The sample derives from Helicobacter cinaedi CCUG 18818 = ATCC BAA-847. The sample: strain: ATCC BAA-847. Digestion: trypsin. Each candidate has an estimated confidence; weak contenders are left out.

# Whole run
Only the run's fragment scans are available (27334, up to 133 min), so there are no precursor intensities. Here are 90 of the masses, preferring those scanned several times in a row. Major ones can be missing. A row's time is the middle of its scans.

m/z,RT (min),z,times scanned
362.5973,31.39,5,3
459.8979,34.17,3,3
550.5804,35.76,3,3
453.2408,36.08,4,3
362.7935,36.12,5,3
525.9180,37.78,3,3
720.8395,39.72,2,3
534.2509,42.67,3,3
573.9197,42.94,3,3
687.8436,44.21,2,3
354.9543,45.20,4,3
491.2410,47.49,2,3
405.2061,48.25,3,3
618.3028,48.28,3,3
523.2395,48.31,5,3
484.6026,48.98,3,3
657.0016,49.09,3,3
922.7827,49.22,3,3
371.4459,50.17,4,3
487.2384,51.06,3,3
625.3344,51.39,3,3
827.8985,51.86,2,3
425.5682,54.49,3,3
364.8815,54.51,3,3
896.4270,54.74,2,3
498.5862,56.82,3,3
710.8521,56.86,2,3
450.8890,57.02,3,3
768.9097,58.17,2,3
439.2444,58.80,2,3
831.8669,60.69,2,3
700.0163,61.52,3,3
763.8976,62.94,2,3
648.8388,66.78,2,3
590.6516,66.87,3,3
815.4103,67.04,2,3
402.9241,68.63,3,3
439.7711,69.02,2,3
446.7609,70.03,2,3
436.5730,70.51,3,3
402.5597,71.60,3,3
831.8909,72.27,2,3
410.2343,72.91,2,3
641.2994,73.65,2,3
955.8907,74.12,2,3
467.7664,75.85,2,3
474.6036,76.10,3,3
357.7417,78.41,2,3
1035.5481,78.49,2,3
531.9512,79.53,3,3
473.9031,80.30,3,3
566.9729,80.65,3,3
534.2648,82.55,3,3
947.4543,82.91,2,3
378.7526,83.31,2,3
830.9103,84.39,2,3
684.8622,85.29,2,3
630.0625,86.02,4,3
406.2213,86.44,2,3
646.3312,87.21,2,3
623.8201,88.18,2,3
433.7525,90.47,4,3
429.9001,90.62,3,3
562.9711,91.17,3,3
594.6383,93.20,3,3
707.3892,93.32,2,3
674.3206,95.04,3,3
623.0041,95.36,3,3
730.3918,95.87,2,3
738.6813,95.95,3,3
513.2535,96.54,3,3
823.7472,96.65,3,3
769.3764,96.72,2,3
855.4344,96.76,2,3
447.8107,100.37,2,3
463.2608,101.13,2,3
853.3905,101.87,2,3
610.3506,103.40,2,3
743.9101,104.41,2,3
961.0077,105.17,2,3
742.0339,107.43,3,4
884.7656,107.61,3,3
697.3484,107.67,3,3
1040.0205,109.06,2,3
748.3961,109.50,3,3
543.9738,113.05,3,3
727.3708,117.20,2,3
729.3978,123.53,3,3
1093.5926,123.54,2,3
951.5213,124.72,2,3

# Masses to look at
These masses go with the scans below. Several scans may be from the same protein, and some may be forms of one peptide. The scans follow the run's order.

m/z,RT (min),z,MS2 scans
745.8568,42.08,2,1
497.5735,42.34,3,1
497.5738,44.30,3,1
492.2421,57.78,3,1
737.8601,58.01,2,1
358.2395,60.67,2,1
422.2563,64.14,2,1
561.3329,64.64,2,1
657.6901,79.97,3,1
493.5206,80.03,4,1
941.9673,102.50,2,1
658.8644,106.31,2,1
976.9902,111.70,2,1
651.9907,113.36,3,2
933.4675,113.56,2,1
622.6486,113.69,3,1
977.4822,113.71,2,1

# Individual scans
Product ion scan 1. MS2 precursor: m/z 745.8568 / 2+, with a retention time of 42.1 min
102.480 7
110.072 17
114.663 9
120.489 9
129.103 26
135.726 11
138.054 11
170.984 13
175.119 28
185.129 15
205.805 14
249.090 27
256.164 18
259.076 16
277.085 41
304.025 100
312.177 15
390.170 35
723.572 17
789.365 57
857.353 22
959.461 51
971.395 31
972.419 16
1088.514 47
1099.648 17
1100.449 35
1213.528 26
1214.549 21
Best match: LAAM(+15.99)EGIYQGEHR (prob. 99%)
Protein: Cytochrome bd quinol oxidase subunit I (cydA, A0AAI8QF76)
Ions assigned: 175.119 (y1) | 312.177 (y2) | 789.365 (y6) | 959.461 (y8) | 1088.514 (y9) | 185.129 (b2) | 256.164 (b3) | 110.072 (imm. H)

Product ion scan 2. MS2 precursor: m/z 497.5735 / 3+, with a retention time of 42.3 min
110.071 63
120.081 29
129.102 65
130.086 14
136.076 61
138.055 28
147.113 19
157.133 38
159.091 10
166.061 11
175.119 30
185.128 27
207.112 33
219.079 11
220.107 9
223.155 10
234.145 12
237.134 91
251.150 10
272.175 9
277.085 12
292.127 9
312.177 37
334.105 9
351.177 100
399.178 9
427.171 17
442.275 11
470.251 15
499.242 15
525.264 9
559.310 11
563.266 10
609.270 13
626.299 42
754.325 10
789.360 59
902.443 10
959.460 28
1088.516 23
Same neutral mass as scan 1, in a different charge state and at about the same time. Shared peaks include scan 1's b2, y1, y2, y6, y8 and y9.
Best match: LAAM(+15.99)EGIYQGEHR (prob. 99%)
Protein: Cytochrome bd quinol oxidase subunit I (cydA, A0AAI8QF76)
Ions assigned: 175.119 (y1) | 312.177 (y2) | 626.299 (y5) | 789.360 (y6) | 902.443 (y7) | 959.460 (y8) | 1088.516 (y9) | 185.128 (b2) | 609.270 (y5-NH3) | 525.264 (b6-CH4SO) | 157.133 (a2) | 219.079 (AM(+15.99) internal) | 277.085 (M(+15.99)E internal) | 292.127 (YQ internal) | 334.105 (M(+15.99)EG internal) | 110.071 (imm. H) | 136.076 (imm. Y)

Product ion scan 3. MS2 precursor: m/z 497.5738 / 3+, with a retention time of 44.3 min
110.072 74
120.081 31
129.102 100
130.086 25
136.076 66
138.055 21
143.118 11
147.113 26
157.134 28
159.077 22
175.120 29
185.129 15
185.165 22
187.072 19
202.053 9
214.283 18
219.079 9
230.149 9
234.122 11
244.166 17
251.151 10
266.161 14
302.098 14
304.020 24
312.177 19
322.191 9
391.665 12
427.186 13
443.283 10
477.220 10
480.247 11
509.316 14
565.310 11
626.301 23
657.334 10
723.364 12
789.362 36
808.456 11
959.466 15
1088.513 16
The same neutral mass as scan 1, at another charge, but 2 min later. Recurring here: scan 1's b2, y1, y2, y6, y8 and y9.
Best match: LAAM(+15.99)EGIYQGEHR (prob. 99%)
Protein: Cytochrome bd quinol oxidase subunit I (cydA, A0AAI8QF76)
Ions assigned: 175.120 (y1) | 312.177 (y2) | 626.301 (y5) | 789.362 (y6) | 959.466 (y8) | 480.247 (y8++) | 1088.513 (y9) | 185.129 (b2) | 157.134 (a2) | 110.072 (imm. H) | 136.076 (imm. Y)

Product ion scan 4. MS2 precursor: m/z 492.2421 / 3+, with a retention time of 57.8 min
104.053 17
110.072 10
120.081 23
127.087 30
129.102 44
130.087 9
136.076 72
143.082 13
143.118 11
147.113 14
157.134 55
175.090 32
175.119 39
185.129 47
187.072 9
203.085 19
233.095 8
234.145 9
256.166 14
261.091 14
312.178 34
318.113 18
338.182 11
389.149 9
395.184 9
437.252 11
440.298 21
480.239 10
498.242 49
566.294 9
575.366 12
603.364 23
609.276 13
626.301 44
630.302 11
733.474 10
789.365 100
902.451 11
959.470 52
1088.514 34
Relative to scan 2, the neutral mass is about 15.99 Da lighter. Recurring here: that scan's b2, y1, y2, y5, y6, y7, y8 and y9.
Best match: LAAMEGIYQGEHR (prob. 99%)
Protein: Cytochrome bd quinol oxidase subunit I (cydA, A0AAI8QF76)
Ions assigned: 175.119 (y1) | 312.178 (y2) | 498.242 (y4) | 626.301 (y5) | 789.365 (y6) | 395.184 (y6++) | 902.451 (y7) | 959.470 (y8) | 480.239 (y8++) | 1088.514 (y9) | 185.129 (b2) | 256.166 (b3) | 609.276 (y5-NH3) | 157.134 (a2) | 143.082 (AA internal) | 175.090 (AM-CO internal) | 187.072 (EG internal) | 203.085 (AM internal) | 233.095 (ME-CO internal) | 261.091 (ME internal) | 318.113 (MEG internal) | 389.149 (AMEG internal) | 104.053 (imm. M) | 110.072 (imm. H) | 136.076 (imm. Y)

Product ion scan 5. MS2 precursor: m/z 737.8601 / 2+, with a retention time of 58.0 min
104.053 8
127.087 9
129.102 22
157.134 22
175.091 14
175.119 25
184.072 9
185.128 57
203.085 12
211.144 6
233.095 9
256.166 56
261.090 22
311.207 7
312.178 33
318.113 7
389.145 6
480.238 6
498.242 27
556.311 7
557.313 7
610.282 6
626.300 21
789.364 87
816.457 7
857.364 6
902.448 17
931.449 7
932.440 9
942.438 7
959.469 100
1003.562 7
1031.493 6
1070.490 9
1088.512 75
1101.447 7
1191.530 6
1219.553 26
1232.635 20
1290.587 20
Same neutral mass as scan 4, at another charge and at about the same time. Shared peaks include scan 4's y2, y4, y5, y6, y7, y8, y8++ and y9.
Best match: LAAMEGIYQGEHR (prob. 99%)
Protein: Cytochrome bd quinol oxidase subunit I (cydA, A0AAI8QF76)
Ions assigned: 175.119 (y1) | 312.178 (y2) | 498.242 (y4) | 626.300 (y5) | 789.364 (y6) | 902.448 (y7) | 959.469 (y8) | 480.238 (y8++) | 1088.512 (y9) | 1219.553 (y10) | 610.282 (y10++) | 1290.587 (y11) | 185.128 (b2) | 256.166 (b3) | 942.438 (y8-NH3) | 157.134 (a2) | 175.091 (AM-CO internal) | 203.085 (AM internal) | 233.095 (ME-CO internal) | 261.090 (ME internal) | 318.113 (MEG internal) | 104.053 (imm. M)

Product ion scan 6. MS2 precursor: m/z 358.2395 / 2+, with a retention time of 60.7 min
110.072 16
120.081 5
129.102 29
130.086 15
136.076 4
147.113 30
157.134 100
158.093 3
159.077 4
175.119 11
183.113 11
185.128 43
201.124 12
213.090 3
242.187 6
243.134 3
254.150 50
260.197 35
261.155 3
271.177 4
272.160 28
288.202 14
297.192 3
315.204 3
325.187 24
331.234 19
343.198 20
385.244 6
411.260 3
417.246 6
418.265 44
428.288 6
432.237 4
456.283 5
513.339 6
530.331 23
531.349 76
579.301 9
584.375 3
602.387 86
Best match: LALSALK (prob. 99%)
Protein: Cytochrome bd quinol oxidase subunit I (cydA, A0AAI8QF76)
Ions assigned: 147.113 (y1) | 260.197 (y2) | 331.234 (y3) | 418.265 (y4) | 531.349 (y5) | 602.387 (y6) | 185.128 (b2) | 385.244 (b4) | 456.283 (b5) | 129.102 (y1-H2O) | 130.086 (y1-NH3) | 242.187 (y2-H2O) | 201.124 (y4-NH3++) | 513.339 (y5-H2O) | 584.375 (y6-H2O) | 157.134 (a2) | 428.288 (a5) | 159.077 (SA internal) | 254.150 (ALS-H2O internal) | 272.160 (ALS internal) | 343.198 (ALSA internal)

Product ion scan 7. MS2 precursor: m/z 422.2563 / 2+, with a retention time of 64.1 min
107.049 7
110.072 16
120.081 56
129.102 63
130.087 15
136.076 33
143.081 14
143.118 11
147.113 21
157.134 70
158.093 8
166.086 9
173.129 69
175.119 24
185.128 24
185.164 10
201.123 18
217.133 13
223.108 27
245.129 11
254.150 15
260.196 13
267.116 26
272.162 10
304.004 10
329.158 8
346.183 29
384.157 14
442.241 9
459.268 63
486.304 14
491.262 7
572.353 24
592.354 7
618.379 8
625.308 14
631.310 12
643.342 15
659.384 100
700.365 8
Best match: ALSILGNR (prob. 99%)
Protein: Cytochrome bd quinol oxidase subunit I (cydA, A0AAI8QF76)
Ions assigned: 175.119 (y1) | 346.183 (y3) | 459.268 (y4) | 572.353 (y5) | 659.384 (y6) | 185.128 (b2) | 272.162 (b3) | 158.093 (y1-NH3) | 329.158 (y3-NH3) | 442.241 (y4-NH3) | 254.150 (b3-H2O) | 157.134 (a2) | 173.129 (LS-CO internal) | 201.123 (LS internal)

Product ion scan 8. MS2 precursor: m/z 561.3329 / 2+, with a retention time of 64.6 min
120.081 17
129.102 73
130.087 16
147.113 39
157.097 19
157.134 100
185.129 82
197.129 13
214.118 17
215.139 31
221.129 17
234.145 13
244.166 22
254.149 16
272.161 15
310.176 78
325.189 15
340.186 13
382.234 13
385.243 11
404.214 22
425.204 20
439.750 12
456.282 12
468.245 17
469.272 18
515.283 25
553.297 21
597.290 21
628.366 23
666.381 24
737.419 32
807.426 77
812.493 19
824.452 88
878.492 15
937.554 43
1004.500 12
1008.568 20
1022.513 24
Relative to scan 6, this peptide measures about 406.19 Da heavier. Recurring here: that scan's b2, b4, b5 and y1. Moved by the same mass: that scan's y2 to 666.381 (y5 here), y3 to 737.419 (y6 here), y4 to 824.452 (y7 here), y6 to 1008.568 (y9 here).
Best match: LALSALKDYK (prob. 99%)
Protein: Cytochrome bd quinol oxidase subunit I (cydA, A0AAI8QF76)
Ions assigned: 147.113 (y1) | 310.176 (y2) | 425.204 (y3) | 553.297 (y4) | 666.381 (y5) | 737.419 (y6) | 824.452 (y7) | 469.272 (y8++) | 1008.568 (y9) | 185.129 (b2) | 385.243 (b4) | 456.282 (b5) | 812.493 (b8) | 129.102 (y1-H2O) | 130.087 (y1-NH3) | 807.426 (y7-NH3) | 404.214 (y7-NH3++) | 157.134 (a2) | 254.149 (ALS-H2O internal) | 272.161 (ALS internal)
Probably co-isolated: VGGTPLESFSK/2 at m/z 561.30, with 157.097 (b2) | 214.118 (b3) | 234.145 (y2) | 468.245 (y4) | 597.290 (y5) | 1022.513 (y10)

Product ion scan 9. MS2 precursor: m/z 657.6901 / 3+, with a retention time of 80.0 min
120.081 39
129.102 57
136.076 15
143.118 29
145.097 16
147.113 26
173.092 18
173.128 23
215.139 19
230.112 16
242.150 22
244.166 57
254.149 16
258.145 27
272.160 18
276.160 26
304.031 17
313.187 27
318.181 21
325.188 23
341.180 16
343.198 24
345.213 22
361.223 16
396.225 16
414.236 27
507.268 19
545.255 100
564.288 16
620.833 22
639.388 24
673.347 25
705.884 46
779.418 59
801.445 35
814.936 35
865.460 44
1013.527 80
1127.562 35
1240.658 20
Best match: AGITAFGILNPDKKPGDEK (prob. 99%)
Protein: Cytochrome bd quinol oxidase subunit I (cydA, A0AAI8QF76)
Ions assigned: 147.113 (y1) | 545.255 (y5) | 673.347 (y6) | 801.445 (y7) | 1013.527 (y9) | 507.268 (y9++) | 1127.562 (y10) | 564.288 (y10++) | 1240.658 (y11) | 620.833 (y11++) | 705.884 (y13++) | 779.418 (y14++) | 814.936 (y15++) | 865.460 (y16++) | 242.150 (b3) | 343.198 (b4) | 414.236 (b5) | 129.102 (y1-H2O) | 258.145 (y2-H2O) | 325.188 (b4-H2O) | 396.225 (b5-H2O) | 145.097 (TA-CO internal) | 173.092 (TA internal) | 215.139 (IT internal) | 254.149 (GIT-H2O internal) | 272.160 (GIT internal) | 318.181 (FGI internal) | 341.180 (PDK internal) | 120.081 (imm. F)

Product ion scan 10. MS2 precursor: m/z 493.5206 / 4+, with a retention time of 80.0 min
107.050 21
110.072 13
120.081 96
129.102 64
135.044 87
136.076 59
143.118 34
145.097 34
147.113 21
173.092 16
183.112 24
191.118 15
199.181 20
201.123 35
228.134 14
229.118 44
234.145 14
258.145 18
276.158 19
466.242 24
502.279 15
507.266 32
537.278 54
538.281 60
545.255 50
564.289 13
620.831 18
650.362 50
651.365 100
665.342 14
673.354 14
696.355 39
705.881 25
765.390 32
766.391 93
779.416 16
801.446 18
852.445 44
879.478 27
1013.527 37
The same neutral mass as scan 9, in a different charge state and at about the same time. Recurring here: that scan's y6, y7, y9, y9++, y10++, y11++, y13++ and y14++.
Best match: AGITAFGILNPDKKPGDEK (prob. 99%)
Protein: Cytochrome bd quinol oxidase subunit I (cydA, A0AAI8QF76)
Ions assigned: 147.113 (y1) | 276.158 (y2) | 545.255 (y5) | 673.354 (y6) | 801.446 (y7) | 1013.527 (y9) | 507.266 (y9++) | 564.289 (y10++) | 620.831 (y11++) | 705.881 (y13++) | 779.416 (y14++) | 129.102 (y1-H2O) | 258.145 (y2-H2O) | 120.081 (imm. F)

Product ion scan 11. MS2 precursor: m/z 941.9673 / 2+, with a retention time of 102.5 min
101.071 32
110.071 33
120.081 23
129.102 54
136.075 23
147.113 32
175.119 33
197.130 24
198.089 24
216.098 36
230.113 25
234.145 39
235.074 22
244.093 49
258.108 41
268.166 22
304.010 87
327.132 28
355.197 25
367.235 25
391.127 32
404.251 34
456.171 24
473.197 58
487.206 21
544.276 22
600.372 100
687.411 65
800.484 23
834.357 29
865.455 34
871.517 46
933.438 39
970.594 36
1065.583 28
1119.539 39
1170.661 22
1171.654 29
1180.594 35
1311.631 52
Best match: NEM(+15.99)SSFAEVALSPVAVSK picked at isotope +1 (prob. 99%)
Protein: Cytochrome bd quinol oxidase subunit I (cydA, A0AAI8QF76)
Ions assigned: 147.113 (y1) | 234.145 (y2) | 404.251 (y4) | 600.372 (y6) | 687.411 (y7) | 800.484 (y8) | 871.517 (y9) | 970.594 (y10) | 1170.661 (y12) | 244.093 (b2) | 391.127 (b3) | 129.102 (y1-H2O) | 327.132 (b3-CH4SO) | 216.098 (a2) | 268.166 (PVA internal) | 355.197 (SPVA internal) | 367.235 (PVAV internal) | 120.081 (imm. F)

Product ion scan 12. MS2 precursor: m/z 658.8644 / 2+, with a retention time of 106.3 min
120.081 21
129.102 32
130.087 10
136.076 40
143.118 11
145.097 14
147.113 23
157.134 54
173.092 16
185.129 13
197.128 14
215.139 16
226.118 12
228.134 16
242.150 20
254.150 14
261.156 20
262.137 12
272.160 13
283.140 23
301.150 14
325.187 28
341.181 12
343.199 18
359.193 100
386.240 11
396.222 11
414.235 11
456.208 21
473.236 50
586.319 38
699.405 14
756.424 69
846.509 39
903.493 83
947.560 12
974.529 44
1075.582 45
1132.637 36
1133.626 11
Against scan 9, this peptide measures about 654.33 Da lighter. The peaks in common include scan 9's b3, b4, b5 and y1. Moved by the same mass: scan 9's y9 to 359.193 (y3 here), y10 to 473.236 (y4 here), y11 to 586.319 (y5 here).
Best match: AGITAFGILNPDK (prob. 99%)
Protein: Cytochrome bd quinol oxidase subunit I (cydA, A0AAI8QF76)
Ions assigned: 147.113 (y1) | 262.137 (y2) | 359.193 (y3) | 473.236 (y4) | 586.319 (y5) | 699.405 (y6) | 756.424 (y7) | 903.493 (y8) | 974.529 (y9) | 1075.582 (y10) | 242.150 (b3) | 343.199 (b4) | 414.235 (b5) | 129.102 (y1-H2O) | 130.087 (y1-NH3) | 341.181 (y3-H2O) | 456.208 (y4-NH3) | 325.187 (b4-H2O) | 396.222 (b5-H2O) | 386.240 (a5) | 145.097 (TA-CO internal) | 173.092 (TA internal) | 197.128 (IT-H2O internal) | 215.139 (IT internal) | 228.134 (LN internal) | 254.150 (GIT-H2O internal) | 272.160 (GIT internal) | 120.081 (imm. F)

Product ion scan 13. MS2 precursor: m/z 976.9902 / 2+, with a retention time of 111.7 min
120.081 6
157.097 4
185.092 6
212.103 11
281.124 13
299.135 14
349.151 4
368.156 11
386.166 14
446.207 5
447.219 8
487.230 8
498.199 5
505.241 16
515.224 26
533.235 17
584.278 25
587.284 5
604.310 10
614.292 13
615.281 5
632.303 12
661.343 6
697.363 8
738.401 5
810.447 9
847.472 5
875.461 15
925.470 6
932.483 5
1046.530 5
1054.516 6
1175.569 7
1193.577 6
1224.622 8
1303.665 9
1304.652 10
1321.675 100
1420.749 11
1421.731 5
Best match: SPNSFVPGIEDLLHGNEK (prob. 99%)
Protein: Cytochrome bd quinol oxidase subunit I (cydA, A0AAI8QF76)
Ions assigned: 447.219 (y4) | 584.278 (y5) | 697.363 (y6) | 810.447 (y7) | 925.470 (y8) | 1054.516 (y9) | 1224.622 (y11) | 1321.675 (y12) | 661.343 (y12++) | 1420.749 (y13) | 185.092 (b2) | 299.135 (b3) | 386.166 (b4) | 533.235 (b5) | 632.303 (b6) | 1303.665 (y12-H2O) | 1304.652 (y12-NH3) | 281.124 (b3-H2O) | 368.156 (b4-H2O) | 515.224 (b5-H2O) | 614.292 (b6-H2O) | 615.281 (b6-NH3) | 157.097 (a2) | 505.241 (a5) | 604.310 (a6) | 212.103 (PN internal) | 349.151 (NSF internal) | 120.081 (imm. F)

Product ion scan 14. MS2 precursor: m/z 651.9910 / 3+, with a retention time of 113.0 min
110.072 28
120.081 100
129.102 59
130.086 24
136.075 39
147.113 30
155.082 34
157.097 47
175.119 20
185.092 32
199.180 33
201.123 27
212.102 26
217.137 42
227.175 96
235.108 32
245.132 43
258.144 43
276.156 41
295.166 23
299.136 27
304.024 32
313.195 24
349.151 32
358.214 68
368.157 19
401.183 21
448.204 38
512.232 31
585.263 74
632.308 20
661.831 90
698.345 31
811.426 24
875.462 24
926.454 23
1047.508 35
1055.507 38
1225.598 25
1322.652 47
Compared with scan 13, this peptide measures about 0.99 Da heavier. Recurring here: that scan's b2, b3 and b6. Moved by the same mass: scan 13's y4 to 448.204, y5 to 585.263, y6 to 698.345, y7 to 811.426, y8 to 926.454.
Best match: SPNSFVPGIEDLLHGN(+0.98)EK (prob. 98%)
Protein: Cytochrome bd quinol oxidase subunit I (cydA, A0AAI8QF76)
Ions assigned: 147.113 (y1) | 276.156 (y2) | 448.204 (y4) | 585.263 (y5) | 698.345 (y6) | 811.426 (y7) | 926.454 (y8) | 1055.507 (y9) | 1225.598 (y11) | 1322.652 (y12) | 661.831 (y12++) | 185.092 (b2) | 299.136 (b3) | 632.308 (b6) | 129.102 (y1-H2O) | 130.086 (y1-NH3) | 258.144 (y2-H2O) | 368.157 (b4-H2O) | 157.097 (a2) | 155.082 (PG internal) | 199.180 (LL-CO internal) | 212.102 (PN internal) | 227.175 (LL internal) | 235.108 (SF internal) | 349.151 (NSF internal) | 512.232 (PGIED internal) | 110.072 (imm. H) | 120.081 (imm. F)

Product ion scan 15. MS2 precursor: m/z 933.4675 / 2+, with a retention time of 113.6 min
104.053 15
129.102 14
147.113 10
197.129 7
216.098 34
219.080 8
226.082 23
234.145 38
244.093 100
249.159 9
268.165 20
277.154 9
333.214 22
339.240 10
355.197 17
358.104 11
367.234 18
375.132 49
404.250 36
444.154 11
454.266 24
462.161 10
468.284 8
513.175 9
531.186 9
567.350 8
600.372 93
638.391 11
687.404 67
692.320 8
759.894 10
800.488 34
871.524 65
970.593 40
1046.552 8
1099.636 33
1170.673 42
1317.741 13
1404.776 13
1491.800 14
Best match: NEMSSFAEVALSPVAVSK (prob. 99%)
Protein: Cytochrome bd quinol oxidase subunit I (cydA, A0AAI8QF76)
Ions assigned: 147.113 (y1) | 234.145 (y2) | 333.214 (y3) | 404.250 (y4) | 600.372 (y6) | 687.404 (y7) | 800.488 (y8) | 871.524 (y9) | 970.593 (y10) | 1099.636 (y11) | 1170.673 (y12) | 1317.741 (y13) | 1404.776 (y14) | 1491.800 (y15) | 244.093 (b2) | 375.132 (b3) | 462.161 (b4) | 129.102 (y1-H2O) | 226.082 (b2-H2O) | 358.104 (b3-NH3) | 444.154 (b4-H2O) | 531.186 (b5-H2O) | 216.098 (a2) | 197.129 (PV internal) | 219.080 (MS internal) | 268.165 (PVA internal) | 355.197 (SPVA internal) | 367.234 (PVAV internal) | 454.266 (PVAVS internal) | 104.053 (imm. M)

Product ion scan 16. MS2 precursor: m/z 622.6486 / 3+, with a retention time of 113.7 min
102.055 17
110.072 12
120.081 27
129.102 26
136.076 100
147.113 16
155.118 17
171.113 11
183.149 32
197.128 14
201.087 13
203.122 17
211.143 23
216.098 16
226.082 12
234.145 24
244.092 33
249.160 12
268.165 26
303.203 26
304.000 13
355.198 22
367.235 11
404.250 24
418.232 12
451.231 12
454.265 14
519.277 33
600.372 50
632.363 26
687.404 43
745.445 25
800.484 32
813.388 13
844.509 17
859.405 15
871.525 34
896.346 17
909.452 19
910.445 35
The same neutral mass as scan 15, at another charge and at about the same time. Recurring here: that scan's b2, y1, y2, y4, y6, y7, y8 and y9.
Best match: NEMSSFAEVALSPVAVSK (prob. 99%)
Protein: Cytochrome bd quinol oxidase subunit I (cydA, A0AAI8QF76)
Ions assigned: 147.113 (y1) | 234.145 (y2) | 404.250 (y4) | 600.372 (y6) | 687.404 (y7) | 800.484 (y8) | 871.525 (y9) | 244.092 (b2) | 896.346 (b8) | 129.102 (y1-H2O) | 226.082 (b2-H2O) | 216.098 (a2) | 268.165 (PVA internal) | 355.198 (SPVA internal) | 367.235 (PVAV internal) | 454.265 (PVAVS internal) | 102.055 (imm. E) | 120.081 (imm. F)

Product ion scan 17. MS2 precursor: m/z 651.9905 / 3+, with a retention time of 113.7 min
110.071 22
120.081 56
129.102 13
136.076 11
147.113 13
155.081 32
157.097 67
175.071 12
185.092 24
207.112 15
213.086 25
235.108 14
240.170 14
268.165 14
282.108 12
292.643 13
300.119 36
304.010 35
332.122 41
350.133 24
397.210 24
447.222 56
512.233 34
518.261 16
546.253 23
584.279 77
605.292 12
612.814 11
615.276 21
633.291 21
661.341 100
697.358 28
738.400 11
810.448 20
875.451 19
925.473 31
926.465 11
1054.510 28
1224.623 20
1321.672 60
Against scan 13, this peptide measures about 0.98 Da heavier. Shared peaks include that scan's y5, y6, y7, y8, y9, y11, y12 and y12++. Shifted by that mass: scan 13's b3 to 300.119, b6 to 633.291.
Best match: SPN(+0.98)SFVPGIEDLLHGNEK (prob. 98%)
Protein: Cytochrome bd quinol oxidase subunit I (cydA, A0AAI8QF76)
Ions assigned: 147.113 (y1) | 447.222 (y4) | 584.279 (y5) | 292.643 (y5++) | 697.358 (y6) | 810.448 (y7) | 925.473 (y8) | 1054.510 (y9) | 1224.623 (y11) | 612.814 (y11++) | 1321.672 (y12) | 661.341 (y12++) | 185.092 (b2) | 300.119 (b3) | 633.291 (b6) | 129.102 (y1-H2O) | 397.210 (y7-NH3++) | 282.108 (b3-H2O) | 615.276 (b6-H2O) | 157.097 (a2) | 605.292 (a6) | 155.081 (PG internal) | 207.112 (SF-CO internal) | 213.086 (PN(+0.98) internal) | 235.108 (SF internal) | 268.165 (PGI internal) | 332.122 (N(+0.98)SF-H2O internal) | 350.133 (N(+0.98)SF internal) | 512.233 (PGIED internal) | 546.253 (PN(+0.98)SFV internal) | 110.071 (imm. H) | 120.081 (imm. F)

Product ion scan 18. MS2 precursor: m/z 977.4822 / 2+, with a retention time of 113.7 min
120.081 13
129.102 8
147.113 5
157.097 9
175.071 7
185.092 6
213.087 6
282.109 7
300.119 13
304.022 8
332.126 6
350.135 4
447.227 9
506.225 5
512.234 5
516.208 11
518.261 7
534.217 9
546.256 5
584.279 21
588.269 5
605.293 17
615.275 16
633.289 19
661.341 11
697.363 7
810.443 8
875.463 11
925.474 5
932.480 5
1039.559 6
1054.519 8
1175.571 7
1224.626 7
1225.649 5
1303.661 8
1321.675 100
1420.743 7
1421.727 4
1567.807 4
The same neutral mass as scan 17, at another charge and at about the same time. Shared peaks include that scan's y5, y6, y7, y8, y9, y11, y12 and y12++.
Best match: SPN(+0.98)SFVPGIEDLLHGNEK (prob. 99%)
Protein: Cytochrome bd quinol oxidase subunit I (cydA, A0AAI8QF76)
Ions assigned: 147.113 (y1) | 584.279 (y5) | 697.363 (y6) | 810.443 (y7) | 925.474 (y8) | 1054.519 (y9) | 1224.626 (y11) | 1321.675 (y12) | 661.341 (y12++) | 1420.743 (y13) | 1567.807 (y14) | 185.092 (b2) | 300.119 (b3) | 534.217 (b5) | 633.289 (b6) | 129.102 (y1-H2O) | 1303.661 (y12-H2O) | 282.109 (b3-H2O) | 516.208 (b5-H2O) | 615.275 (b6-H2O) | 157.097 (a2) | 506.225 (a5) | 605.293 (a6) | 213.087 (PN(+0.98) internal) | 332.126 (N(+0.98)SF-H2O internal) | 350.135 (N(+0.98)SF internal) | 512.234 (PGIED internal) | 546.256 (PN(+0.98)SFV internal) | 120.081 (imm. F)

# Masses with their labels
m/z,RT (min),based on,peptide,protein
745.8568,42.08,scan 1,LAAM(+15.99)EGIYQGEHR,cydA
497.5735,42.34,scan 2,LAAM(+15.99)EGIYQGEHR,cydA
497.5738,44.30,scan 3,LAAM(+15.99)EGIYQGEHR,cydA
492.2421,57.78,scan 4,LAAMEGIYQGEHR,cydA
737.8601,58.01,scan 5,LAAMEGIYQGEHR,cydA
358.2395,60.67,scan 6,LALSALK,cydA
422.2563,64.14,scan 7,ALSILGNR,cydA
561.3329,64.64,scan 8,LALSALKDYK,cydA
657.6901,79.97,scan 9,AGITAFGILNPDKKPGDEK,cydA
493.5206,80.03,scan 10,AGITAFGILNPDKKPGDEK,cydA
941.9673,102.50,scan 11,NEM(+15.99)SSFAEVALSPVAVSK picked at isotope +1,cydA
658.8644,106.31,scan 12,AGITAFGILNPDK,cydA
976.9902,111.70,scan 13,SPNSFVPGIEDLLHGNEK,cydA
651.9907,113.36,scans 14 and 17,SPNSFVPGIEDLLHGN(+0.98)EK,cydA
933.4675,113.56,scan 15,NEMSSFAEVALSPVAVSK,cydA
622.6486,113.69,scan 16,NEMSSFAEVALSPVAVSK,cydA
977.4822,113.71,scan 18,SPN(+0.98)SFVPGIEDLLHGNEK,cydA

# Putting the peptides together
- Scans 1, 2, 3, 4, 5, 6, 7, 8, 9, 10, 11, 12, 13, 14, 15, 16, 17 and 18: 8 peptides of Cytochrome bd quinol oxidase subunit I (cydA, A0AAI8QF76). These scans cover residues 171-188, 258-289, 301-326 and 341-350 of its 522 residues.